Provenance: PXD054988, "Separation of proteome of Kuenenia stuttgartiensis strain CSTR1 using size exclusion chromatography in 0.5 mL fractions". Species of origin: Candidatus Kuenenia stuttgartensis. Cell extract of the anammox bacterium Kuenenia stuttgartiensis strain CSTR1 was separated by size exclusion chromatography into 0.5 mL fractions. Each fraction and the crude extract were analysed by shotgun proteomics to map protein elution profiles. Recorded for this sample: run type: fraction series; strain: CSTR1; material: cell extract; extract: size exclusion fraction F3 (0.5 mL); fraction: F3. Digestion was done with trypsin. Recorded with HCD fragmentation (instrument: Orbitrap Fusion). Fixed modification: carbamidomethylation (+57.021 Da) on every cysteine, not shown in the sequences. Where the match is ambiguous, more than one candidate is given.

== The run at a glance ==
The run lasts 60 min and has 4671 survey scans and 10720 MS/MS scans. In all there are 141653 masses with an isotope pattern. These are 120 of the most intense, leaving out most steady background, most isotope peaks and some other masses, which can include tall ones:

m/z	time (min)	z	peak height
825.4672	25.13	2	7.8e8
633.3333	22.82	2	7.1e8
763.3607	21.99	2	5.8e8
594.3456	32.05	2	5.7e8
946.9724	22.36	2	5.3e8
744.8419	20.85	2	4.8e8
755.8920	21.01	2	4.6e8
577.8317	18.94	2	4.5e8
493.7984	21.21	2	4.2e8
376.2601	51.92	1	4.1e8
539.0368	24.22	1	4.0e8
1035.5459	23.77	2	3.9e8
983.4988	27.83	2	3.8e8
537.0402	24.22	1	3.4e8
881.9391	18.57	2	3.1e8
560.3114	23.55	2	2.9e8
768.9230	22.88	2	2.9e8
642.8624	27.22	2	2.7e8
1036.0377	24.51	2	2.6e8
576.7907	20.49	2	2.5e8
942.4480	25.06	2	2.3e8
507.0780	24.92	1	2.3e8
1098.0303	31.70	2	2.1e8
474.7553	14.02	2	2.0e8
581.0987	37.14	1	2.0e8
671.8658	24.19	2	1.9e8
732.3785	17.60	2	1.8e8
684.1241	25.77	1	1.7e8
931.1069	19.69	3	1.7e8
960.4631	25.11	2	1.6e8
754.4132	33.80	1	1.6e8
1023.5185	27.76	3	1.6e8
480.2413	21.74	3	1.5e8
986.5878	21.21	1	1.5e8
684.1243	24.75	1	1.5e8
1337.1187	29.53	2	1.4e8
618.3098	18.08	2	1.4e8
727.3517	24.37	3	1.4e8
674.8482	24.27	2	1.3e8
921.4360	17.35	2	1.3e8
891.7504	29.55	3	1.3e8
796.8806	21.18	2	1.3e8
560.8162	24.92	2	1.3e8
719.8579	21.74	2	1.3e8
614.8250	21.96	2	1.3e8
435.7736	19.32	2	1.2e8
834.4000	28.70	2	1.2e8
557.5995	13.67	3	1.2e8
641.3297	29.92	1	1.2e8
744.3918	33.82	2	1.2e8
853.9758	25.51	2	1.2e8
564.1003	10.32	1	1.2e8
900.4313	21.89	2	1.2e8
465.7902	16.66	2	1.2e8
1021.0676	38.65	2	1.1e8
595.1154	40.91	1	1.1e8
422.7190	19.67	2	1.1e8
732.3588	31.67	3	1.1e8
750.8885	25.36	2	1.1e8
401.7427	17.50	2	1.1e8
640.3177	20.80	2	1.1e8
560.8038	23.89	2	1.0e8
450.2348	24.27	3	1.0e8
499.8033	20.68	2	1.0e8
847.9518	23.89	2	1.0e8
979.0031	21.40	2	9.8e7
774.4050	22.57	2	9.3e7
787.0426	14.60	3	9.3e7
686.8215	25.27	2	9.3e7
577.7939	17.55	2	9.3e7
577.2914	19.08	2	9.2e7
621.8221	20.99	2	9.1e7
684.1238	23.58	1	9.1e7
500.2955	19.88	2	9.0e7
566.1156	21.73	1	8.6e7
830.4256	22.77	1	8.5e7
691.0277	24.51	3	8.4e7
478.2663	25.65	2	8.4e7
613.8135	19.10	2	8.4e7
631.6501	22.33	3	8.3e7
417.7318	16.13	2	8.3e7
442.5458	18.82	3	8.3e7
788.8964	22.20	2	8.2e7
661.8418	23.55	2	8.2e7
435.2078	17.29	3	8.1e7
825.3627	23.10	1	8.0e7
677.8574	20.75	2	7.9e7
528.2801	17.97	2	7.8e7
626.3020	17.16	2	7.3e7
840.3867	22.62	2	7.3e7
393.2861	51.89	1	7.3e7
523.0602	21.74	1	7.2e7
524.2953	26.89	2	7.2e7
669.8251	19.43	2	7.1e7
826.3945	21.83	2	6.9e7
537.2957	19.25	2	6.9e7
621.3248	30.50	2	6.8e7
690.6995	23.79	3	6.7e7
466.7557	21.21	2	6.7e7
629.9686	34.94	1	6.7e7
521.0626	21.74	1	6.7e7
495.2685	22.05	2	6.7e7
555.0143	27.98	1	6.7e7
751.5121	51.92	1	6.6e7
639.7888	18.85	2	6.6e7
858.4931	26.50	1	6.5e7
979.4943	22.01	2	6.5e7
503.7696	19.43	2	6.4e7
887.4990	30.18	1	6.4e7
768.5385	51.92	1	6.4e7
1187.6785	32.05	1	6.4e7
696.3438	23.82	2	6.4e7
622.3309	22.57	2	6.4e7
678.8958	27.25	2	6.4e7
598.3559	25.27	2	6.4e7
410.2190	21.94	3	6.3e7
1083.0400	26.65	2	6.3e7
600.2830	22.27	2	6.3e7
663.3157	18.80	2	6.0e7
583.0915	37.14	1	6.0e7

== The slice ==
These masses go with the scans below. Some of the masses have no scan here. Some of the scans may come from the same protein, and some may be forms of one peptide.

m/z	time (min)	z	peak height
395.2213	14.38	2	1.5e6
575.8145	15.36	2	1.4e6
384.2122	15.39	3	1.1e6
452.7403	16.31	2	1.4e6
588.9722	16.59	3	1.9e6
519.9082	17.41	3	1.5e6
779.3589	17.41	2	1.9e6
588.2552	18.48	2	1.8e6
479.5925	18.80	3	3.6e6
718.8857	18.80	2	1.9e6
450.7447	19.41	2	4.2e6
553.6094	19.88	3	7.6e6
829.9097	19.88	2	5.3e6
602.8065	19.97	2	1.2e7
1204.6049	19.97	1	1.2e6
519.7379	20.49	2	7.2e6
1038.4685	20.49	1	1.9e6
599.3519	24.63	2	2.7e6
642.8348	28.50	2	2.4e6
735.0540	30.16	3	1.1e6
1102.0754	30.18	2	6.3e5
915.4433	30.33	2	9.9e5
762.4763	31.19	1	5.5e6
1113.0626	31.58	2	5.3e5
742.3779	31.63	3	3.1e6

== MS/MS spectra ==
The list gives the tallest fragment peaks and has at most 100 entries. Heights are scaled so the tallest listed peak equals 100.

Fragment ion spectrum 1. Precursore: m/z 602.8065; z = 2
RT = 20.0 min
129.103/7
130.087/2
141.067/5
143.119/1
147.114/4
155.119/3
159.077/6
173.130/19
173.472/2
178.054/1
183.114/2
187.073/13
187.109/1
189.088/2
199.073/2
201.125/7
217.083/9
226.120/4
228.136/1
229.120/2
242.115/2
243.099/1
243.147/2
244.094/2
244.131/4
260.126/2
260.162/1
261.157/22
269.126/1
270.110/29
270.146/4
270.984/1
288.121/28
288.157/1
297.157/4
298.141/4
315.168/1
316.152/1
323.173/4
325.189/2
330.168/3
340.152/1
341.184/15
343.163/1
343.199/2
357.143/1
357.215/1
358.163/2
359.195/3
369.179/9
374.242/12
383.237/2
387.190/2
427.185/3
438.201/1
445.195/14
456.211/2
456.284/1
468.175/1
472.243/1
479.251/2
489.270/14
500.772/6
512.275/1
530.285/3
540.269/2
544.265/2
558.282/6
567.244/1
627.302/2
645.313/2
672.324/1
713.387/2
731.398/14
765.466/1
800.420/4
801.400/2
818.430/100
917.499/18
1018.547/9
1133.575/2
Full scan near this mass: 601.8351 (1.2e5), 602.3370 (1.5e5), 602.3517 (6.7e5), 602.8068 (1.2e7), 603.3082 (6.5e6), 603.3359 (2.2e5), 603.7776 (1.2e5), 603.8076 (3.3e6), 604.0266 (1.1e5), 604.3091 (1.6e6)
Peak assignments: y1 147.11; y2 261.16; y3 374.24; y4 489.27; y6 731.40; y7 818.43; y8 917.50; y9 1018.55; y10 1133.58; b2 187.07; b3 288.12; b4 387.19; y1-H2O 129.10; y1-NH3 130.09; y2-H2O 243.15; y2-NH3 244.13; y3-NH3 357.22; y4-NH3 472.24; y6-H2O 713.39; y7-H2O 800.42; y7-NH3 801.40; y9-H2O++ 500.77; y10-H2O++ 558.28; b3-H2O 270.11; b4-H2O 369.18; b5-H2O 456.21; a2 159.08; a3 260.13; a4 359.20; int(TV-CO) 173.13; int(TV-H2O) 183.11; int(VS) 187.11; int(DT-CO) 189.09; int(DT-H2O) 199.07; int(TV) 201.13; int(DT) 217.08; int(IN) 228.14; int(LD) 229.12; int(TVS-H2O) 270.15; int(TVS) 288.16; int(DTV-H2O) 298.14; int(DTV) 316.15; int(SEL) 330.17; int(ELD-H2O) 340.15; int(DIN) 343.16; int(ELD) 358.16; int(SELD) 445.20
Putative peptide: ADTVSELDINK - 99%

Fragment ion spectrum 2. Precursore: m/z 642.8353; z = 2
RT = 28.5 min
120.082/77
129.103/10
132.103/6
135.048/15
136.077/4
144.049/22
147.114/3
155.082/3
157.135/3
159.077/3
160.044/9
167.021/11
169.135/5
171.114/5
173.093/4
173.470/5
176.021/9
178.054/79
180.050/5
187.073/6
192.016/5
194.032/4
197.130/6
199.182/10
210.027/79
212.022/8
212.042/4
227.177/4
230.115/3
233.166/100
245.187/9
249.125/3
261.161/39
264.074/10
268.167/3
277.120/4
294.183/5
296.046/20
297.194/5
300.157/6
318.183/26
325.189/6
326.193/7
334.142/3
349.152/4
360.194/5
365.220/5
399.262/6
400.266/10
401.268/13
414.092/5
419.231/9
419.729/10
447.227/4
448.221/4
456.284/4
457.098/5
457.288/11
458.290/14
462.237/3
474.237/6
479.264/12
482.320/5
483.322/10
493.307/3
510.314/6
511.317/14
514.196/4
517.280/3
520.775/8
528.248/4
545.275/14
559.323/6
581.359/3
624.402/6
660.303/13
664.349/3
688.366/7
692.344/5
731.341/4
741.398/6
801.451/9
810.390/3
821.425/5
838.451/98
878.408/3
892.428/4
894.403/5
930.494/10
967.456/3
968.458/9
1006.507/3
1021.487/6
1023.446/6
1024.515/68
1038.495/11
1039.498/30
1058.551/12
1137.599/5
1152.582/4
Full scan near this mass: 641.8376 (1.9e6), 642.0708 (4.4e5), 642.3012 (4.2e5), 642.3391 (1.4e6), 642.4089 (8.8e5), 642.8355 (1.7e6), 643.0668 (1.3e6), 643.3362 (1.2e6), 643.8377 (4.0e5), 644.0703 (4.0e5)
Peak assignments: y1 147.11; y3 365.22; y9 1024.52; y10 1137.60; b2 261.16; b3 318.18; y1-H2O 129.10; y9-H2O 1006.51; a2 233.17; imm F 120.08
Putative peptide: FLGITQEMFAK - 25%

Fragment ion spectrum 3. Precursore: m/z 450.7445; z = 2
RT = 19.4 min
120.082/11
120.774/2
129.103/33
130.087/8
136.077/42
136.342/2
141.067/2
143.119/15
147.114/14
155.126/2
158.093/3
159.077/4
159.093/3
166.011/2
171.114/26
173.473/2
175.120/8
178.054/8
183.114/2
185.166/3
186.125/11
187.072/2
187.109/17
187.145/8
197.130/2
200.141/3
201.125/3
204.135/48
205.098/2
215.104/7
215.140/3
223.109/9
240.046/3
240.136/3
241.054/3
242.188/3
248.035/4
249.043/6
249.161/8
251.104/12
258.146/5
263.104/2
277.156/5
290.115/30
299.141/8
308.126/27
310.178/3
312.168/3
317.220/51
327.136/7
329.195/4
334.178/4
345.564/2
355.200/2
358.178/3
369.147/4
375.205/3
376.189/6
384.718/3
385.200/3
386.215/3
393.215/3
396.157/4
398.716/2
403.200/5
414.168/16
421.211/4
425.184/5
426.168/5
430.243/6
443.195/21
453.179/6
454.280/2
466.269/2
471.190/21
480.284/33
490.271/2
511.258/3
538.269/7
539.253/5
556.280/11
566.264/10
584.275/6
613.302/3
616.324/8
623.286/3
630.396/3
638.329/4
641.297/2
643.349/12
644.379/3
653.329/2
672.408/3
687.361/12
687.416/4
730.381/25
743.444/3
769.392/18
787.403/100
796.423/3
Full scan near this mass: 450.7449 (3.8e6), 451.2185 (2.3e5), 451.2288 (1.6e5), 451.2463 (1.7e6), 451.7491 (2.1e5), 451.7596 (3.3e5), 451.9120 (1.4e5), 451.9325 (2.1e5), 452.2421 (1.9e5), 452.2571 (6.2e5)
Peak assignments: y1 147.11; y2 204.14; y3 317.22; y4 480.28; y5 643.35; y6 730.38; y7 787.40; b2 171.11; b3 258.15; b4 421.21; b5 584.28; y1-H2O 129.10; y1-NH3 130.09; y2-H2O 186.13; y2-NH3 187.11; y7-H2O 769.39; y7-H2O++ 385.20; b3-H2O 240.14; b4-H2O 403.20; b5-H2O 566.26; a2 143.12; a4 393.22; a5 556.28; int(SY-CO) 223.11; int(YL-CO) 249.16; int(SY) 251.10; int(YL) 277.16; int(GSY-H2O) 290.12; int(YY-CO) 299.14; int(GSY) 308.13; int(YY) 327.14; int(YLG) 334.18; int(SYY-H2O) 396.16; int(SYY) 414.17; int(GSYY) 471.19; imm Y 136.08
Putative peptide: IGSYYLGK - 99%

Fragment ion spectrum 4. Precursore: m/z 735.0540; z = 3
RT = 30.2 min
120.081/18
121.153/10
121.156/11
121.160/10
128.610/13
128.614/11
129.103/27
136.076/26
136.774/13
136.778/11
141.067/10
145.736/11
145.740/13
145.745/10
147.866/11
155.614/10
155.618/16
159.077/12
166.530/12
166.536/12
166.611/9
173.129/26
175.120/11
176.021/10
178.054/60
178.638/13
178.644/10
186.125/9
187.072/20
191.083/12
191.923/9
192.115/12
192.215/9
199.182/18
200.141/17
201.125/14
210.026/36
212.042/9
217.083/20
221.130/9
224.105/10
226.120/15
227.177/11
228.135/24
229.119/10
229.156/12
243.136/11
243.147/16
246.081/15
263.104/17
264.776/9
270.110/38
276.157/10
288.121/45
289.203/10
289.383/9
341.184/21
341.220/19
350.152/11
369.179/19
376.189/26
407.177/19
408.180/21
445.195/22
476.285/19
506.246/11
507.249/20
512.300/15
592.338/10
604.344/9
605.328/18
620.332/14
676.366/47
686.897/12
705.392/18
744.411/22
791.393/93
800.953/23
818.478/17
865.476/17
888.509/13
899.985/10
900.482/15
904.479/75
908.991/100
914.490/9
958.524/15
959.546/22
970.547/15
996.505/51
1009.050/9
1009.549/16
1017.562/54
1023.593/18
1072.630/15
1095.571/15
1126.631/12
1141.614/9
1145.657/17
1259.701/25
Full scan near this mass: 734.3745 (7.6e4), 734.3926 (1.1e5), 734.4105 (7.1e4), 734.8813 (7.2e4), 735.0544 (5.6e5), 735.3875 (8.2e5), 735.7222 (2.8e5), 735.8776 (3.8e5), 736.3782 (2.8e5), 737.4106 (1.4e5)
Compared with scan 1, this peptide measures about 998.54 Da heavier. Recurring here: scan 1's b2 and b3. Shifted by that mass: that scan's y1 to 1145.66 (y10 here), y2 to 1259.70 (y11 here).
Peak assignments: y1 175.12; y4 476.29; y5 605.33; y6 676.37; y7 791.39; y8 904.48; y9 1017.56; y10 1145.66; y11 1259.70; y12++ 686.90; y13++ 744.41; y14++ 800.95; y15++ 865.48; y16++ 908.99; y17++ 958.52; y18++ 1009.05; b2 187.07; b3 288.12; y16-H2O++ 899.99; y16-NH3++ 900.48; b3-H2O 270.11; b4-H2O 369.18; a2 159.08; int(SELD) 445.20; y18++ isotope 1009.55
Putative peptide: ADTVSELDINKLLDAETISR - 99%

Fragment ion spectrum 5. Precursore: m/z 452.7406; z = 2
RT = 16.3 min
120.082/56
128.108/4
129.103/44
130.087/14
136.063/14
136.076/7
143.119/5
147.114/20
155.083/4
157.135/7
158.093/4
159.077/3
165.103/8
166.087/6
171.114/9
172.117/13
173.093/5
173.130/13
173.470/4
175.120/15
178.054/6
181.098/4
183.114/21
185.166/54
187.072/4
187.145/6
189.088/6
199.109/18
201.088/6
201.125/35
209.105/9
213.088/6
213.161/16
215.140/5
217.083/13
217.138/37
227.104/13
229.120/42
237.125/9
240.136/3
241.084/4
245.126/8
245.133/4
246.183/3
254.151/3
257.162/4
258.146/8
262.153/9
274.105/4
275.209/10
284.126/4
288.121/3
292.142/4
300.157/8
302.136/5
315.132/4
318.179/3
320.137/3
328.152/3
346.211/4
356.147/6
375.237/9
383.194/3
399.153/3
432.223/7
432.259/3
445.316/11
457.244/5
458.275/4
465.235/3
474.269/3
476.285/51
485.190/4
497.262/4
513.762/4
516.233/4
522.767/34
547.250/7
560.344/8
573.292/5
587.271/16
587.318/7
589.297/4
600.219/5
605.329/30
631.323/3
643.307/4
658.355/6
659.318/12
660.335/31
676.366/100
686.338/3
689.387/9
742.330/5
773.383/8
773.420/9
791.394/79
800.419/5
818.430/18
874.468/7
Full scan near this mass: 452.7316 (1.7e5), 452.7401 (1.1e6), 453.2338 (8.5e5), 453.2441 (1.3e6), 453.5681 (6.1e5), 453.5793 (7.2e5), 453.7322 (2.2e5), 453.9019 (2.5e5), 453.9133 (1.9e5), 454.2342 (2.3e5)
Compared with scan 4, the neutral mass is about 1298.67 Da lighter. Recurring here: scan 4's y1, y4, y5, y6 and y7.
Peak assignments: y1 175.12; y2 262.15; y3 375.24; y4 476.29; y5 605.33; y6 676.37; y7 791.39; b2 229.12; b3 300.16; y1-NH3 158.09; y2-NH3 245.13; y4-H2O 458.28; y5-H2O 587.32; y6-H2O 658.36; y7-H2O 773.38; a2 201.13; int(AET-H2O) 284.13; int(AET) 302.14
Putative peptide: LDAETISR - 99%

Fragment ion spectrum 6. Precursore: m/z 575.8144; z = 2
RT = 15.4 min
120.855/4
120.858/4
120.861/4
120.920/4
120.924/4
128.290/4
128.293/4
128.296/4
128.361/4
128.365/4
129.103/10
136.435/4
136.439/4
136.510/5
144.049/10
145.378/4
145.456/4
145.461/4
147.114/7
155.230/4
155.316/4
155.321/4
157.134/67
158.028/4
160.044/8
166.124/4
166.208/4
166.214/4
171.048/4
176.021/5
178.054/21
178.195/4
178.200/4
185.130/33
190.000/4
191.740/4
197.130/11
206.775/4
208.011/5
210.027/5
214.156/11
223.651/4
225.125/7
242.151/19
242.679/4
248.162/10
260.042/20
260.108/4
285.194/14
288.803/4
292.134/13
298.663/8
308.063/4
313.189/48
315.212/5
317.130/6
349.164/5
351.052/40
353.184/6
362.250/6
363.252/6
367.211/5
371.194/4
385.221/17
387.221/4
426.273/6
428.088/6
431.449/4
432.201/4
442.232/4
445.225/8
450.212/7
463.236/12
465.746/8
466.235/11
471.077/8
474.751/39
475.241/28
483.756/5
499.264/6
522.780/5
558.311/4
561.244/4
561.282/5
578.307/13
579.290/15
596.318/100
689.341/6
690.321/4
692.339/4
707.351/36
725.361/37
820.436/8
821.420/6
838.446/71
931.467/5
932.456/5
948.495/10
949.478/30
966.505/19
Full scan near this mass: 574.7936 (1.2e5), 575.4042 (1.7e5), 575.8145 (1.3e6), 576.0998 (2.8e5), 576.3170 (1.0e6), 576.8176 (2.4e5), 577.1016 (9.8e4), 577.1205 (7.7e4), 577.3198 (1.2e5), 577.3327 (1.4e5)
Peak assignments: y1 147.11; y2 248.16; y3 385.22; y4 499.26; y5 596.32; y5++ 298.66; y6 725.36; y7 838.45; y8 966.51; y8++ 483.76; b2 185.13; b3 313.19; b4 426.27; y1-H2O 129.10; y3-H2O 367.21; y5-H2O 578.31; y5-NH3 579.29; y6-H2O 707.35; y7-H2O 820.44; y7-NH3 821.42; y8-H2O 948.50; y8-NH3 949.48; y8-H2O++ 474.75; y8-NH3++ 475.24; a2 157.13; a3 285.19; int(LQ-CO) 214.16; int(LQ) 242.15; int(PNH) 349.16; int(QIE-H2O) 353.18; int(QIE) 371.19; int(PNHT) 450.21
Putative peptide: ALQIEPNHTK - 99%

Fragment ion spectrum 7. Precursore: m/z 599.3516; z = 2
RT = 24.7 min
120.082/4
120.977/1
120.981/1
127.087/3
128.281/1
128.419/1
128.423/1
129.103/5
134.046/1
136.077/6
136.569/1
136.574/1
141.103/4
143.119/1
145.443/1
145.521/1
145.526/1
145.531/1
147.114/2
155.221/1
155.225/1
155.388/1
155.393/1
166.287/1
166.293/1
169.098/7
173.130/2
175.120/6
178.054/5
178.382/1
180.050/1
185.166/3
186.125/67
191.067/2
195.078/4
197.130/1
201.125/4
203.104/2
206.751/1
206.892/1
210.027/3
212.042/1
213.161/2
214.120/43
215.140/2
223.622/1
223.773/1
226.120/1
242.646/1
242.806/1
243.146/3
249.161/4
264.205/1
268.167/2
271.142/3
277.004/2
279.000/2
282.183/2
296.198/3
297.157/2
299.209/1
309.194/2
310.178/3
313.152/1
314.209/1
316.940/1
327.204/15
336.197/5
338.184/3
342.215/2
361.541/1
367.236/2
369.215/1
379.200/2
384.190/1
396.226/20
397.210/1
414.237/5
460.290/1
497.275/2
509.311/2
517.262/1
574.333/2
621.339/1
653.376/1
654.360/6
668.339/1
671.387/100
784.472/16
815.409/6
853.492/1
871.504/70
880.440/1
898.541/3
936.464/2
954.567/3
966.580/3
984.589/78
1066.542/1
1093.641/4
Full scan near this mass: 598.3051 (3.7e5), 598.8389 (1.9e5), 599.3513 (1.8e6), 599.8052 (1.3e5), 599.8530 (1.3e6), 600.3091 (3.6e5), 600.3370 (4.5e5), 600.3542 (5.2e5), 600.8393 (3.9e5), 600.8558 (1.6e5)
Peak assignments: y1 175.12; y4 460.29; y5 574.33; y6 671.39; y6++ 336.20; y7 784.47; y8 871.50; y9 984.59; b2 214.12; b3 327.20; b4 414.24; y3-NH3 342.22; y6-H2O 653.38; y6-NH3 654.36; y8-H2O 853.49; y9-H2O 966.58; b3-H2O 309.19; b3-NH3 310.18; b4-H2O 396.23; b4-NH3 397.21; b5-H2O 509.31; a2 186.13; a3 299.21; int(LS-CO) 173.13; int(VL-CO) 185.17; int(LS) 201.13; int(VL) 213.16; int(LSI-H2O) 296.20; int(PNT) 313.15; int(LSI) 314.21; int(PNTA) 384.19; int(PNTAL) 497.28
Putative peptide: NVLSIPNTALR - 99%

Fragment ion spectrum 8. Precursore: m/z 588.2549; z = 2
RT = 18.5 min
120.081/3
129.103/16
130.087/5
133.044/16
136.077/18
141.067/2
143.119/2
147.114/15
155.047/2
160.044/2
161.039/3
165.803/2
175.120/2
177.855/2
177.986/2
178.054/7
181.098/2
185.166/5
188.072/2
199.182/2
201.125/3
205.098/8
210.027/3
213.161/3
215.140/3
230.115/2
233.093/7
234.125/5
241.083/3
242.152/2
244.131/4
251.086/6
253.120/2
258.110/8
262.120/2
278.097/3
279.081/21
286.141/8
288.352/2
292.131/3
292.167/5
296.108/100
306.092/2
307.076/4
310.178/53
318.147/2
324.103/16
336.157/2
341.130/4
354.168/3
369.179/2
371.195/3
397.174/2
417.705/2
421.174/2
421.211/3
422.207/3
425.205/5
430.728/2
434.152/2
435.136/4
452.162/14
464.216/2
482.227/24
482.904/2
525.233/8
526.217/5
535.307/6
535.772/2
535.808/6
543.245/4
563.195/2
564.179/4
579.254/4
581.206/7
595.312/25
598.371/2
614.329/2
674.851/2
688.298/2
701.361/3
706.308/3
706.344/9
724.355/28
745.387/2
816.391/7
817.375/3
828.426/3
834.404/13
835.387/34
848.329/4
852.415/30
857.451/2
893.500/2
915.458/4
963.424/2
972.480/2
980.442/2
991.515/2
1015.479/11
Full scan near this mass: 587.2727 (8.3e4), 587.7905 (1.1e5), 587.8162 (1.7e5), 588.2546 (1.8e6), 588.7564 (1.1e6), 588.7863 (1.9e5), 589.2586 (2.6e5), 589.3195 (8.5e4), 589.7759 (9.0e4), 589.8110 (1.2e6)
Peak assignments: y1 147.11; y2 310.18; y3 425.21; y4 482.23; y5 595.31; y6 724.36; y7 852.42; y8 1015.48; b2 324.10; b3 452.16; b4 581.21; y1-H2O 129.10; y1-NH3 130.09; y2-H2O 292.17; y4-H2O 464.22; y6-H2O 706.34; y6-NH3++ 354.17; y7-H2O 834.40; y7-NH3 835.39; y7-H2O++ 417.71; b2-H2O 306.09; b3-H2O 434.15; b3-NH3 435.14; b4-H2O 563.20; b4-NH3 564.18; b7-H2O 848.33; a1 133.04; a2 296.11; parent-H2O++ 579.25; int(QE-CO) 230.12; int(QE) 258.11; int(LGD) 286.14; int(YQ) 292.13; int(QEL) 371.20; int(YQE) 421.17; imm Y 136.08
Putative peptide: CYQELGDYK - 99%

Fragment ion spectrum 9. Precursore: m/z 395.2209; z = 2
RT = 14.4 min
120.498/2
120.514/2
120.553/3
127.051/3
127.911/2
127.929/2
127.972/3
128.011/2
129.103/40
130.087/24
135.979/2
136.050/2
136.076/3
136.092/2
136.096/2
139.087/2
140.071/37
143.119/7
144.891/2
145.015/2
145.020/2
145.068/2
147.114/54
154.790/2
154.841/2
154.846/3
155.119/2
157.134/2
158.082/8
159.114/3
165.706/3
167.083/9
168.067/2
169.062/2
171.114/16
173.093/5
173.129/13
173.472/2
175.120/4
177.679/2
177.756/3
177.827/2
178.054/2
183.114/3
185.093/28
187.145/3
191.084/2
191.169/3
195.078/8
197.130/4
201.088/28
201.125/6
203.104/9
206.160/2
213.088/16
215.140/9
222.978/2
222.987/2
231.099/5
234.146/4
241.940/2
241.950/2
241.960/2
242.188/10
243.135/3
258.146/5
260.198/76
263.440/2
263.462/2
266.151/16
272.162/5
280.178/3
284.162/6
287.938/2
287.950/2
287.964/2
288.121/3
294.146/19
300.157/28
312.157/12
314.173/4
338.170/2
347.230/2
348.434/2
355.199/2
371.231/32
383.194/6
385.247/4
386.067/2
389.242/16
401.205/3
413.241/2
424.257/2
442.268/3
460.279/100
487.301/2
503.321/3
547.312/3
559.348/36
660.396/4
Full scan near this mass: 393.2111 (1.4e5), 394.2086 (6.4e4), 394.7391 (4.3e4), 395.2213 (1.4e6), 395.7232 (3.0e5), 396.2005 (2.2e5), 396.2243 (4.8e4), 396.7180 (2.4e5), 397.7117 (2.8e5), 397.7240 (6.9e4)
Peak assignments: y1 147.11; y2 260.20; y3 389.24; y4 460.28; y5 559.35; y5++ 280.18; y6 660.40; b2 231.10; b4 401.21; y1-H2O 129.10; y1-NH3 130.09; y2-H2O 242.19; y3-H2O 371.23; y4-H2O 442.27; b2-H2O 213.09; b3-H2O 312.16; b4-H2O 383.19; a2 203.10; int(VA-CO) 143.12; int(VA) 171.11; int(AE-CO) 173.09; int(TV-CO) 173.13; int(TV-H2O) 183.11; int(AE) 201.09; int(TV) 201.13; int(EI-CO) 215.14; int(EI) 243.14; int(TVA) 272.16; int(VAE) 300.16; int(AEI) 314.17; int(VAEI) 413.24
Putative peptide: ETVAEIK - 99%

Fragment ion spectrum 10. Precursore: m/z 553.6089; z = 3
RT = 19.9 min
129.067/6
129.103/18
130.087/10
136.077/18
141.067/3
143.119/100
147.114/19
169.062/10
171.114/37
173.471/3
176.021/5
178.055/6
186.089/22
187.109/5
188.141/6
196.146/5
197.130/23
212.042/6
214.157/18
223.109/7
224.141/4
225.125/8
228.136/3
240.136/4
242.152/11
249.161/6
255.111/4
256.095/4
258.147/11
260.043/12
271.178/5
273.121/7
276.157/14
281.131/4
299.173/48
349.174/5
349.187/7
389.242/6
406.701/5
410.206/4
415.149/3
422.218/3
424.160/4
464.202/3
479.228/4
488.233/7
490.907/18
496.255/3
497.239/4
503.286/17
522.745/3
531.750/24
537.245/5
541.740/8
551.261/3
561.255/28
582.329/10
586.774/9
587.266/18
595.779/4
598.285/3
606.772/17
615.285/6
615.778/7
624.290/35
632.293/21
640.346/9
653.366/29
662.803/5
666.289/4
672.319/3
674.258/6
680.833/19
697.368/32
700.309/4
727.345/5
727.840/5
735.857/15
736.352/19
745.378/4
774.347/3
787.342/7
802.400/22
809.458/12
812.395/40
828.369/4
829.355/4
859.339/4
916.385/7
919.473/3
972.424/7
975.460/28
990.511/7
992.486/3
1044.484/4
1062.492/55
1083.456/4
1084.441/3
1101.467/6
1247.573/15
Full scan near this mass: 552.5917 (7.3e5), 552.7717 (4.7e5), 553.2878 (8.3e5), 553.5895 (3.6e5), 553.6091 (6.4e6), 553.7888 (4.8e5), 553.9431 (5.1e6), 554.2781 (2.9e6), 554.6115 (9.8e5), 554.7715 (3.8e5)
Peak assignments: y1 147.11; y2 276.16; y3 389.24; y4 503.29; y5 640.35; y6 697.37; y6++ 349.19; y7 812.40; y7++ 406.70; y8 975.46; y8++ 488.23; y9 1062.49; y9++ 531.75; y10++ 595.78; y11 1247.57; y11++ 624.29; y12++ 680.83; b2 171.11; b3 299.17; y1-H2O 129.10; y1-NH3 130.09; y2-H2O 258.15; y8-H2O++ 479.23; y9-H2O 1044.48; y9-H2O++ 522.75; y10-H2O++ 586.77; y10-NH3++ 587.27; y11-H2O++ 615.29; y11-NH3++ 615.78; y12-NH3++ 672.32; y13-H2O++ 735.86; y13-NH3++ 736.35; a2 143.12; a3 271.18; int(GQ) 186.09; int(LQ-CO) 214.16; int(NI) 228.14; int(LQ) 242.15; int(GQS-H2O) 255.11; int(GQS) 273.12; int(GHNI) 422.22; int(DGHN) 424.16; imm Y 136.08
Putative peptide: GLQLGQSYDGHNIEK - 99%

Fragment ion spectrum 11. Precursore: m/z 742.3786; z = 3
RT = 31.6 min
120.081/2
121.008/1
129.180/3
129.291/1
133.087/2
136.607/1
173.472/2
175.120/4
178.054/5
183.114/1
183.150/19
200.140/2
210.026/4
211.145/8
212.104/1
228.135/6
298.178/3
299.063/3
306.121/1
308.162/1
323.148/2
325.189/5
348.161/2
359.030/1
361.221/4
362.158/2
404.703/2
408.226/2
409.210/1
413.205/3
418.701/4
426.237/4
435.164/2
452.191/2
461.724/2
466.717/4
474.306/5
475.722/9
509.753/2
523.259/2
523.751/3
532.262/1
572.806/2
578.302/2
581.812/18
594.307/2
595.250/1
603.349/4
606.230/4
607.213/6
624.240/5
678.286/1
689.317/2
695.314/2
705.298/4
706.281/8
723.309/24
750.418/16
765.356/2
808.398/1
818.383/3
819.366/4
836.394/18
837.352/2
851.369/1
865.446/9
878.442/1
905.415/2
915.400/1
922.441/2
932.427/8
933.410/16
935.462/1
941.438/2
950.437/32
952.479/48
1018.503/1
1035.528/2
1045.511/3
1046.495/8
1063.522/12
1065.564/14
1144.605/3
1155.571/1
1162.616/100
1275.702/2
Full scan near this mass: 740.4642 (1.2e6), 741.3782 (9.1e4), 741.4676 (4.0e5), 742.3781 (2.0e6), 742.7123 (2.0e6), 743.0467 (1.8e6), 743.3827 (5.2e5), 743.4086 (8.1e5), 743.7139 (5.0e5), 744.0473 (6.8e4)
Peak assignments: y1 175.12; y3 361.22; y4 474.31; y5 603.35; y6 750.42; y7 865.45; y8 952.48; y9 1065.56; y10 1162.62; y10++ 581.81; y11 1275.70; b3 323.15; b4 452.19; b6 624.24; b7 723.31; b7++ 362.16; b8 836.39; b8++ 418.70; b9 950.44; b9++ 475.72; b10 1063.52; b10++ 532.26; y10-H2O 1144.61; y10-H2O++ 572.81; b3-NH3 306.12; b4-NH3 435.16; b6-H2O 606.23; b6-NH3 607.21; b7-H2O 705.30; b7-NH3 706.28; b8-H2O 818.38; b8-NH3 819.37; b9-H2O 932.43; b9-NH3 933.41; b9-H2O++ 466.72; b10-H2O 1045.51; b10-NH3 1046.50; b10-H2O++ 523.26; b10-NH3++ 523.75; a7 695.31; a8 808.40; a9 922.44; a10 1035.53; int(IP-CO) 183.15; int(LN-CO) 200.14; int(IP) 211.15; int(LN) 228.14; int(PIS) 298.18; int(NIP) 325.19; int(PISD) 413.21; int(PISDFE) 689.32; imm F 120.08
Putative peptide: QGHEGDVLNIPISDFELSVR - 99%

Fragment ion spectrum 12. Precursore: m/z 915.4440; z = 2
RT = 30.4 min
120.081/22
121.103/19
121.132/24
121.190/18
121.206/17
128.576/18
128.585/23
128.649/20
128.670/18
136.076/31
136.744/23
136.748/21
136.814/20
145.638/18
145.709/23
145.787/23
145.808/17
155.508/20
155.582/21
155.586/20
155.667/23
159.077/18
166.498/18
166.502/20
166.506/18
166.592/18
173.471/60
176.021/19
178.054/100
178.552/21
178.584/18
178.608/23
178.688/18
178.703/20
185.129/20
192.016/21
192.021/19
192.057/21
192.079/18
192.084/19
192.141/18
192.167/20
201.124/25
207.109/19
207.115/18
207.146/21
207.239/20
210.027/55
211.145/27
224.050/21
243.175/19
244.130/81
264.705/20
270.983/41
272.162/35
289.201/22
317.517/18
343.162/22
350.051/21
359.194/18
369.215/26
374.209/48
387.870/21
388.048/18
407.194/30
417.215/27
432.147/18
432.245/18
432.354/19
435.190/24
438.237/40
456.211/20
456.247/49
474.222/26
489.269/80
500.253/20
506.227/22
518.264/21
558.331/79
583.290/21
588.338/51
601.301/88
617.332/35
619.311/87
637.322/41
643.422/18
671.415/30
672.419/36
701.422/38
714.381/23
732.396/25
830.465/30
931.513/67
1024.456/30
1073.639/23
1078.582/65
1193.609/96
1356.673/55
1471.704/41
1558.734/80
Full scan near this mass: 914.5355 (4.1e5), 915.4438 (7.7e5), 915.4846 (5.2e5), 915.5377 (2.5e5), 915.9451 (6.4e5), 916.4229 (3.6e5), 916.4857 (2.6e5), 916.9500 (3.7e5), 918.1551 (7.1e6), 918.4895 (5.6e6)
Peak assignments: y4 432.25; y5 489.27; y6 588.34; y7 701.42; y8 830.47; y9 931.51; y10 1078.58; y11 1193.61; y12 1356.67; y13 1471.70; y14 1558.73; b2 159.08; b3 272.16; b4 359.19; b5 474.22; b5-H2O 456.21; int(VGGE) 343.16; imm F 120.08; imm Y 136.08
Putative peptide: TGISDYDFTEIVGGEVK - 99%

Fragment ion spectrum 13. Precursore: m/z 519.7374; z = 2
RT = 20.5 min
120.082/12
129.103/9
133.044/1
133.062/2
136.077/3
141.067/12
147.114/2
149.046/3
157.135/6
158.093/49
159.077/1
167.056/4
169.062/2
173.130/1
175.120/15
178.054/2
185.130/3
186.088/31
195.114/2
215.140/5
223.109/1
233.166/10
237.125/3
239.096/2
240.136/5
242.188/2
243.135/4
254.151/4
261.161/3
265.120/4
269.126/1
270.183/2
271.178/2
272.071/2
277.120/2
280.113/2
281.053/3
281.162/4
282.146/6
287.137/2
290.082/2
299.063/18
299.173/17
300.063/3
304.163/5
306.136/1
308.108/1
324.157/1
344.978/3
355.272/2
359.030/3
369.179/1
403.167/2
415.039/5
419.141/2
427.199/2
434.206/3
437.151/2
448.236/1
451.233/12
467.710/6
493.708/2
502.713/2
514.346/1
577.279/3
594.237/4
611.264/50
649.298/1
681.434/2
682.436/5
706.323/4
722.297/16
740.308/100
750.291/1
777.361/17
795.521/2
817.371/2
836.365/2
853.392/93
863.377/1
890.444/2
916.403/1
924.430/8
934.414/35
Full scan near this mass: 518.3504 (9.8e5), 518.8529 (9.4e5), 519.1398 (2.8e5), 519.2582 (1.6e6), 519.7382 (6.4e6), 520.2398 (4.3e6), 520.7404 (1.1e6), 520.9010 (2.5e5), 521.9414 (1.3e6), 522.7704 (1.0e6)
Peak assignments: y1 175.12; y2 304.16; y3 451.23; y4 611.26; y4++ 306.14; y5 740.31; y6 853.39; y6++ 427.20; y7 924.43; b2 186.09; b3 299.17; y2-NH3 287.14; y3-NH3 434.21; y4-NH3 594.24; y5-H2O 722.30; y6-NH3 836.37; b2-NH3 169.06; b3-H2O 281.16; b3-NH3 282.15; a2 158.09; a3 271.18; int(AL-CO) 157.14; int(AL) 185.13; int(LE-CO) 215.14; int(LE) 243.14; int(EC-H2O) 272.07; int(FE) 277.12; int(CF-CO) 280.11; int(EC) 290.08; int(CF) 308.11; int(LEC) 403.17; int(ECF-H2O) 419.14; int(ECF) 437.15; imm F 120.08; imm C(cam) 133.04
Putative peptide: NALECFER - 99%

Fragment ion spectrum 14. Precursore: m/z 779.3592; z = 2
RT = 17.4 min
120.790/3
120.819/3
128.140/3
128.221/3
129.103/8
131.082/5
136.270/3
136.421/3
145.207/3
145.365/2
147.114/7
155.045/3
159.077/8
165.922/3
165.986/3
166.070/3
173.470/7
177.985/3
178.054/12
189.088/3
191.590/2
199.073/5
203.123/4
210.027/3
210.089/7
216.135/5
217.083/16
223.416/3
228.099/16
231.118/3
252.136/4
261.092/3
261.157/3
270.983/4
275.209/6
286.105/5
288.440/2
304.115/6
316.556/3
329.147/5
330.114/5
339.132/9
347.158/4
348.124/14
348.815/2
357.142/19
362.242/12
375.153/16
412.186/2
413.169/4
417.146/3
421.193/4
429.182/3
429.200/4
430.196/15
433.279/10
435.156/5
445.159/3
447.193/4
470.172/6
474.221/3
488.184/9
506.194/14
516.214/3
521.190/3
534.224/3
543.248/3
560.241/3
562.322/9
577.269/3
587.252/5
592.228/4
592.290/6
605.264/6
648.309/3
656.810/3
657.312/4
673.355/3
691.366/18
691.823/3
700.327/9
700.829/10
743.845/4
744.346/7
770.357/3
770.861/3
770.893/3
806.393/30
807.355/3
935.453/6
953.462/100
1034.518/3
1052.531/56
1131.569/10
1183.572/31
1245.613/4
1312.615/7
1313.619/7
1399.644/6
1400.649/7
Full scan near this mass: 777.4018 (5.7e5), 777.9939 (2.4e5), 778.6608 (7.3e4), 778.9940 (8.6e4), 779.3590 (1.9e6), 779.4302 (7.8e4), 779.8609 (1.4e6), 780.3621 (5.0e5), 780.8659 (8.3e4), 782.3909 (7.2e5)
Peak assignments: y1 147.11; y2 275.21; y3 362.24; y4 433.28; y5 562.32; y6 691.37; y7 806.39; y8 953.46; y9 1052.53; y10 1183.57; y10++ 592.29; y11 1312.62; y11++ 656.81; y12 1399.64; y12++ 700.33; y13++ 743.85; b2 159.08; b4 375.15; b5 506.19; b6 605.26; y1-H2O 129.10; y6-H2O 673.36; y8-H2O 935.45; y9-H2O 1034.52; b3-H2O 228.10; b4-H2O 357.14; b5-H2O 488.18; b6-H2O 587.25; a2 131.08; a4 347.16; a6 577.27; parent-H2O++ 770.36; int(SE-CO) 189.09; int(SE-H2O) 199.07; int(MV-CO) 203.12; int(SK) 216.14; int(SE) 217.08; int(MV) 231.12; int(EM) 261.09; int(SSE-H2O) 286.11; int(SSE) 304.12; int(SEM-H2O) 330.11; int(SEM) 348.12; int(SSEM) 435.16; int(DEEA) 445.16; int(SEMV) 447.19; int(FDEE) 521.19; y11++ isotope 657.31; y12++ isotope 700.83; y13++ isotope 744.35; parent-H2O++ isotope 770.86; y11 isotope 1313.62; y12 isotope 1400.65
Putative peptide: ASSEMVFDEEASKK - 99%

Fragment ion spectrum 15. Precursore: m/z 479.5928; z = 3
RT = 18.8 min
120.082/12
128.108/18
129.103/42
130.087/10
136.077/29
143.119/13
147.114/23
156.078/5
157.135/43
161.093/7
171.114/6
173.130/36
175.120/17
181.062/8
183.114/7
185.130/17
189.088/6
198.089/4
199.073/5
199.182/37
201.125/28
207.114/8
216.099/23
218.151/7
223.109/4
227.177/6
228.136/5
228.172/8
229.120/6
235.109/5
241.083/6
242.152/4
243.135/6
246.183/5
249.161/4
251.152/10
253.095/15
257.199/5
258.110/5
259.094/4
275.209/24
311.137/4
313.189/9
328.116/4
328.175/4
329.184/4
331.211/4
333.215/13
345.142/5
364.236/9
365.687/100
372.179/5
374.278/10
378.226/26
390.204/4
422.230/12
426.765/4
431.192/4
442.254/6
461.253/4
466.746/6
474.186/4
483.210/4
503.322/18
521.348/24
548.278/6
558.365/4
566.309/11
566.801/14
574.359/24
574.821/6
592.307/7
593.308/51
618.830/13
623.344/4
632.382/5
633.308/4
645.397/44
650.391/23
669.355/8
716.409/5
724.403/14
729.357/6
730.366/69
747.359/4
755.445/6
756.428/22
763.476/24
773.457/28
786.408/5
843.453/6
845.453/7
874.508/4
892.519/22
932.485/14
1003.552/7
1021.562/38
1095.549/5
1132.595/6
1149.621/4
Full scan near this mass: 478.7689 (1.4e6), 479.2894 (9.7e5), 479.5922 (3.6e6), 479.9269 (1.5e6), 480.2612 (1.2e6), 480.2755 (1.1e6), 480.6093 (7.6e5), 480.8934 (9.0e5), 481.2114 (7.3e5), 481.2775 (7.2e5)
Peak assignments: y1 147.11; y2 275.21; y3 374.28; y4 521.35; y5 650.39; y6 763.48; y7 892.52; y8 1021.56; y9 1149.62; y10++ 618.83; y11++ 669.36; b2 201.13; y1-H2O 129.10; y1-NH3 130.09; y2-H2O 257.20; y5-H2O 632.38; y7-H2O 874.51; y8-H2O 1003.55; y9-NH3 1132.60; y9-H2O++ 566.31; y9-NH3++ 566.80; b2-H2O 183.11; a2 173.13; int(SQE) 345.14; int(EEL) 372.18; int(LEF) 390.20; int(SQEE) 474.19; imm F 120.08
Putative peptide: VTSQEELEFVKK - 99%

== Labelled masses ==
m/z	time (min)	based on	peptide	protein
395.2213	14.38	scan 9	ETVAEIK	RNA polymerase alpha subunit C-terminal domain-containing protein (Q1Q053)
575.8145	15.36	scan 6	ALQIEPNHTK	RNA polymerase alpha subunit C-terminal domain-containing protein (Q1Q053)
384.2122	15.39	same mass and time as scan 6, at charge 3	ALQIEPNHTK	RNA polymerase alpha subunit C-terminal domain-containing protein (Q1Q053)
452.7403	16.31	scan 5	LDAETISR	RNA polymerase alpha subunit C-terminal domain-containing protein (Q1Q053)
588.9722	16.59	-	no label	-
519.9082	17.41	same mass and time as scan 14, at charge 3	ASSEMVFDEEASKK	RNA polymerase alpha subunit C-terminal domain-containing protein (Q1Q053)
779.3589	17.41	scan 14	ASSEMVFDEEASKK	RNA polymerase alpha subunit C-terminal domain-containing protein (Q1Q053)
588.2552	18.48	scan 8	CYQELGDYK	RNA polymerase alpha subunit C-terminal domain-containing protein (Q1Q053)
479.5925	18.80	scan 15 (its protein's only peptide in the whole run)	VTSQEELEFVKK	Agmatinase (Q1Q5Q5) (rests on one peptide)
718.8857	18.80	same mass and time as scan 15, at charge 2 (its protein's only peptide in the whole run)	VTSQEELEFVKK	Agmatinase (Q1Q5Q5) (rests on one peptide)
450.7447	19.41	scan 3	IGSYYLGK	RNA polymerase alpha subunit C-terminal domain-containing protein (Q1Q053)
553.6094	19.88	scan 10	GLQLGQSYDGHNIEK	RNA polymerase alpha subunit C-terminal domain-containing protein (Q1Q053)
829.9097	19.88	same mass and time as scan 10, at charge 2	GLQLGQSYDGHNIEK	RNA polymerase alpha subunit C-terminal domain-containing protein (Q1Q053)
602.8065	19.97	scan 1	ADTVSELDINK	RNA polymerase alpha subunit C-terminal domain-containing protein (Q1Q053)
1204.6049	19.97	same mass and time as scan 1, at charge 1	ADTVSELDINK	RNA polymerase alpha subunit C-terminal domain-containing protein (Q1Q053)
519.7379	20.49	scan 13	NALECFER	RNA polymerase alpha subunit C-terminal domain-containing protein (Q1Q053)
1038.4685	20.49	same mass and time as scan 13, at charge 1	NALECFER	RNA polymerase alpha subunit C-terminal domain-containing protein (Q1Q053)
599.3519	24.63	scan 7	NVLSIPNTALR	MexC
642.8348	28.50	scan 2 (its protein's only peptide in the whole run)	FLGITQEMFAK (only a guess)	Flagellin N-methylase (Q1Q4R4), if the peptide is right (rests on one peptide)
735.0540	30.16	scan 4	ADTVSELDINKLLDAETISR	RNA polymerase alpha subunit C-terminal domain-containing protein (Q1Q053)
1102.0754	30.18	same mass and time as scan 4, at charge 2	ADTVSELDINKLLDAETISR	RNA polymerase alpha subunit C-terminal domain-containing protein (Q1Q053)
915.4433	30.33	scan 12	TGISDYDFTEIVGGEVK	MexC
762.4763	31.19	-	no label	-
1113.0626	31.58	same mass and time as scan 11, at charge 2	QGHEGDVLNIPISDFELSVR	RNA polymerase alpha subunit C-terminal domain-containing protein (Q1Q053)
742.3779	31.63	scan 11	QGHEGDVLNIPISDFELSVR	RNA polymerase alpha subunit C-terminal domain-containing protein (Q1Q053)

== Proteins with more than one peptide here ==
- Scans 1, 3, 4, 5, 6, 8, 9, 10, 11, 13 and 14: 11 peptides of RNA polymerase alpha subunit C-terminal domain-containing protein (KsCSTR_05280, Q1Q053, Kuenenia stuttgartiensis). These scans cover residues 2-28, 93-117, 186-195, 273-306 and 352-366 of its 380 residues.
- Scans 7 and 12: 2 peptides of Putative RND multidrug efflux membrane fusion protein MexC (MexC, Q1PZ46, Kuenenia stuttgartiensis). These scans cover residues 301-311 and 353-369 of its 401 residues.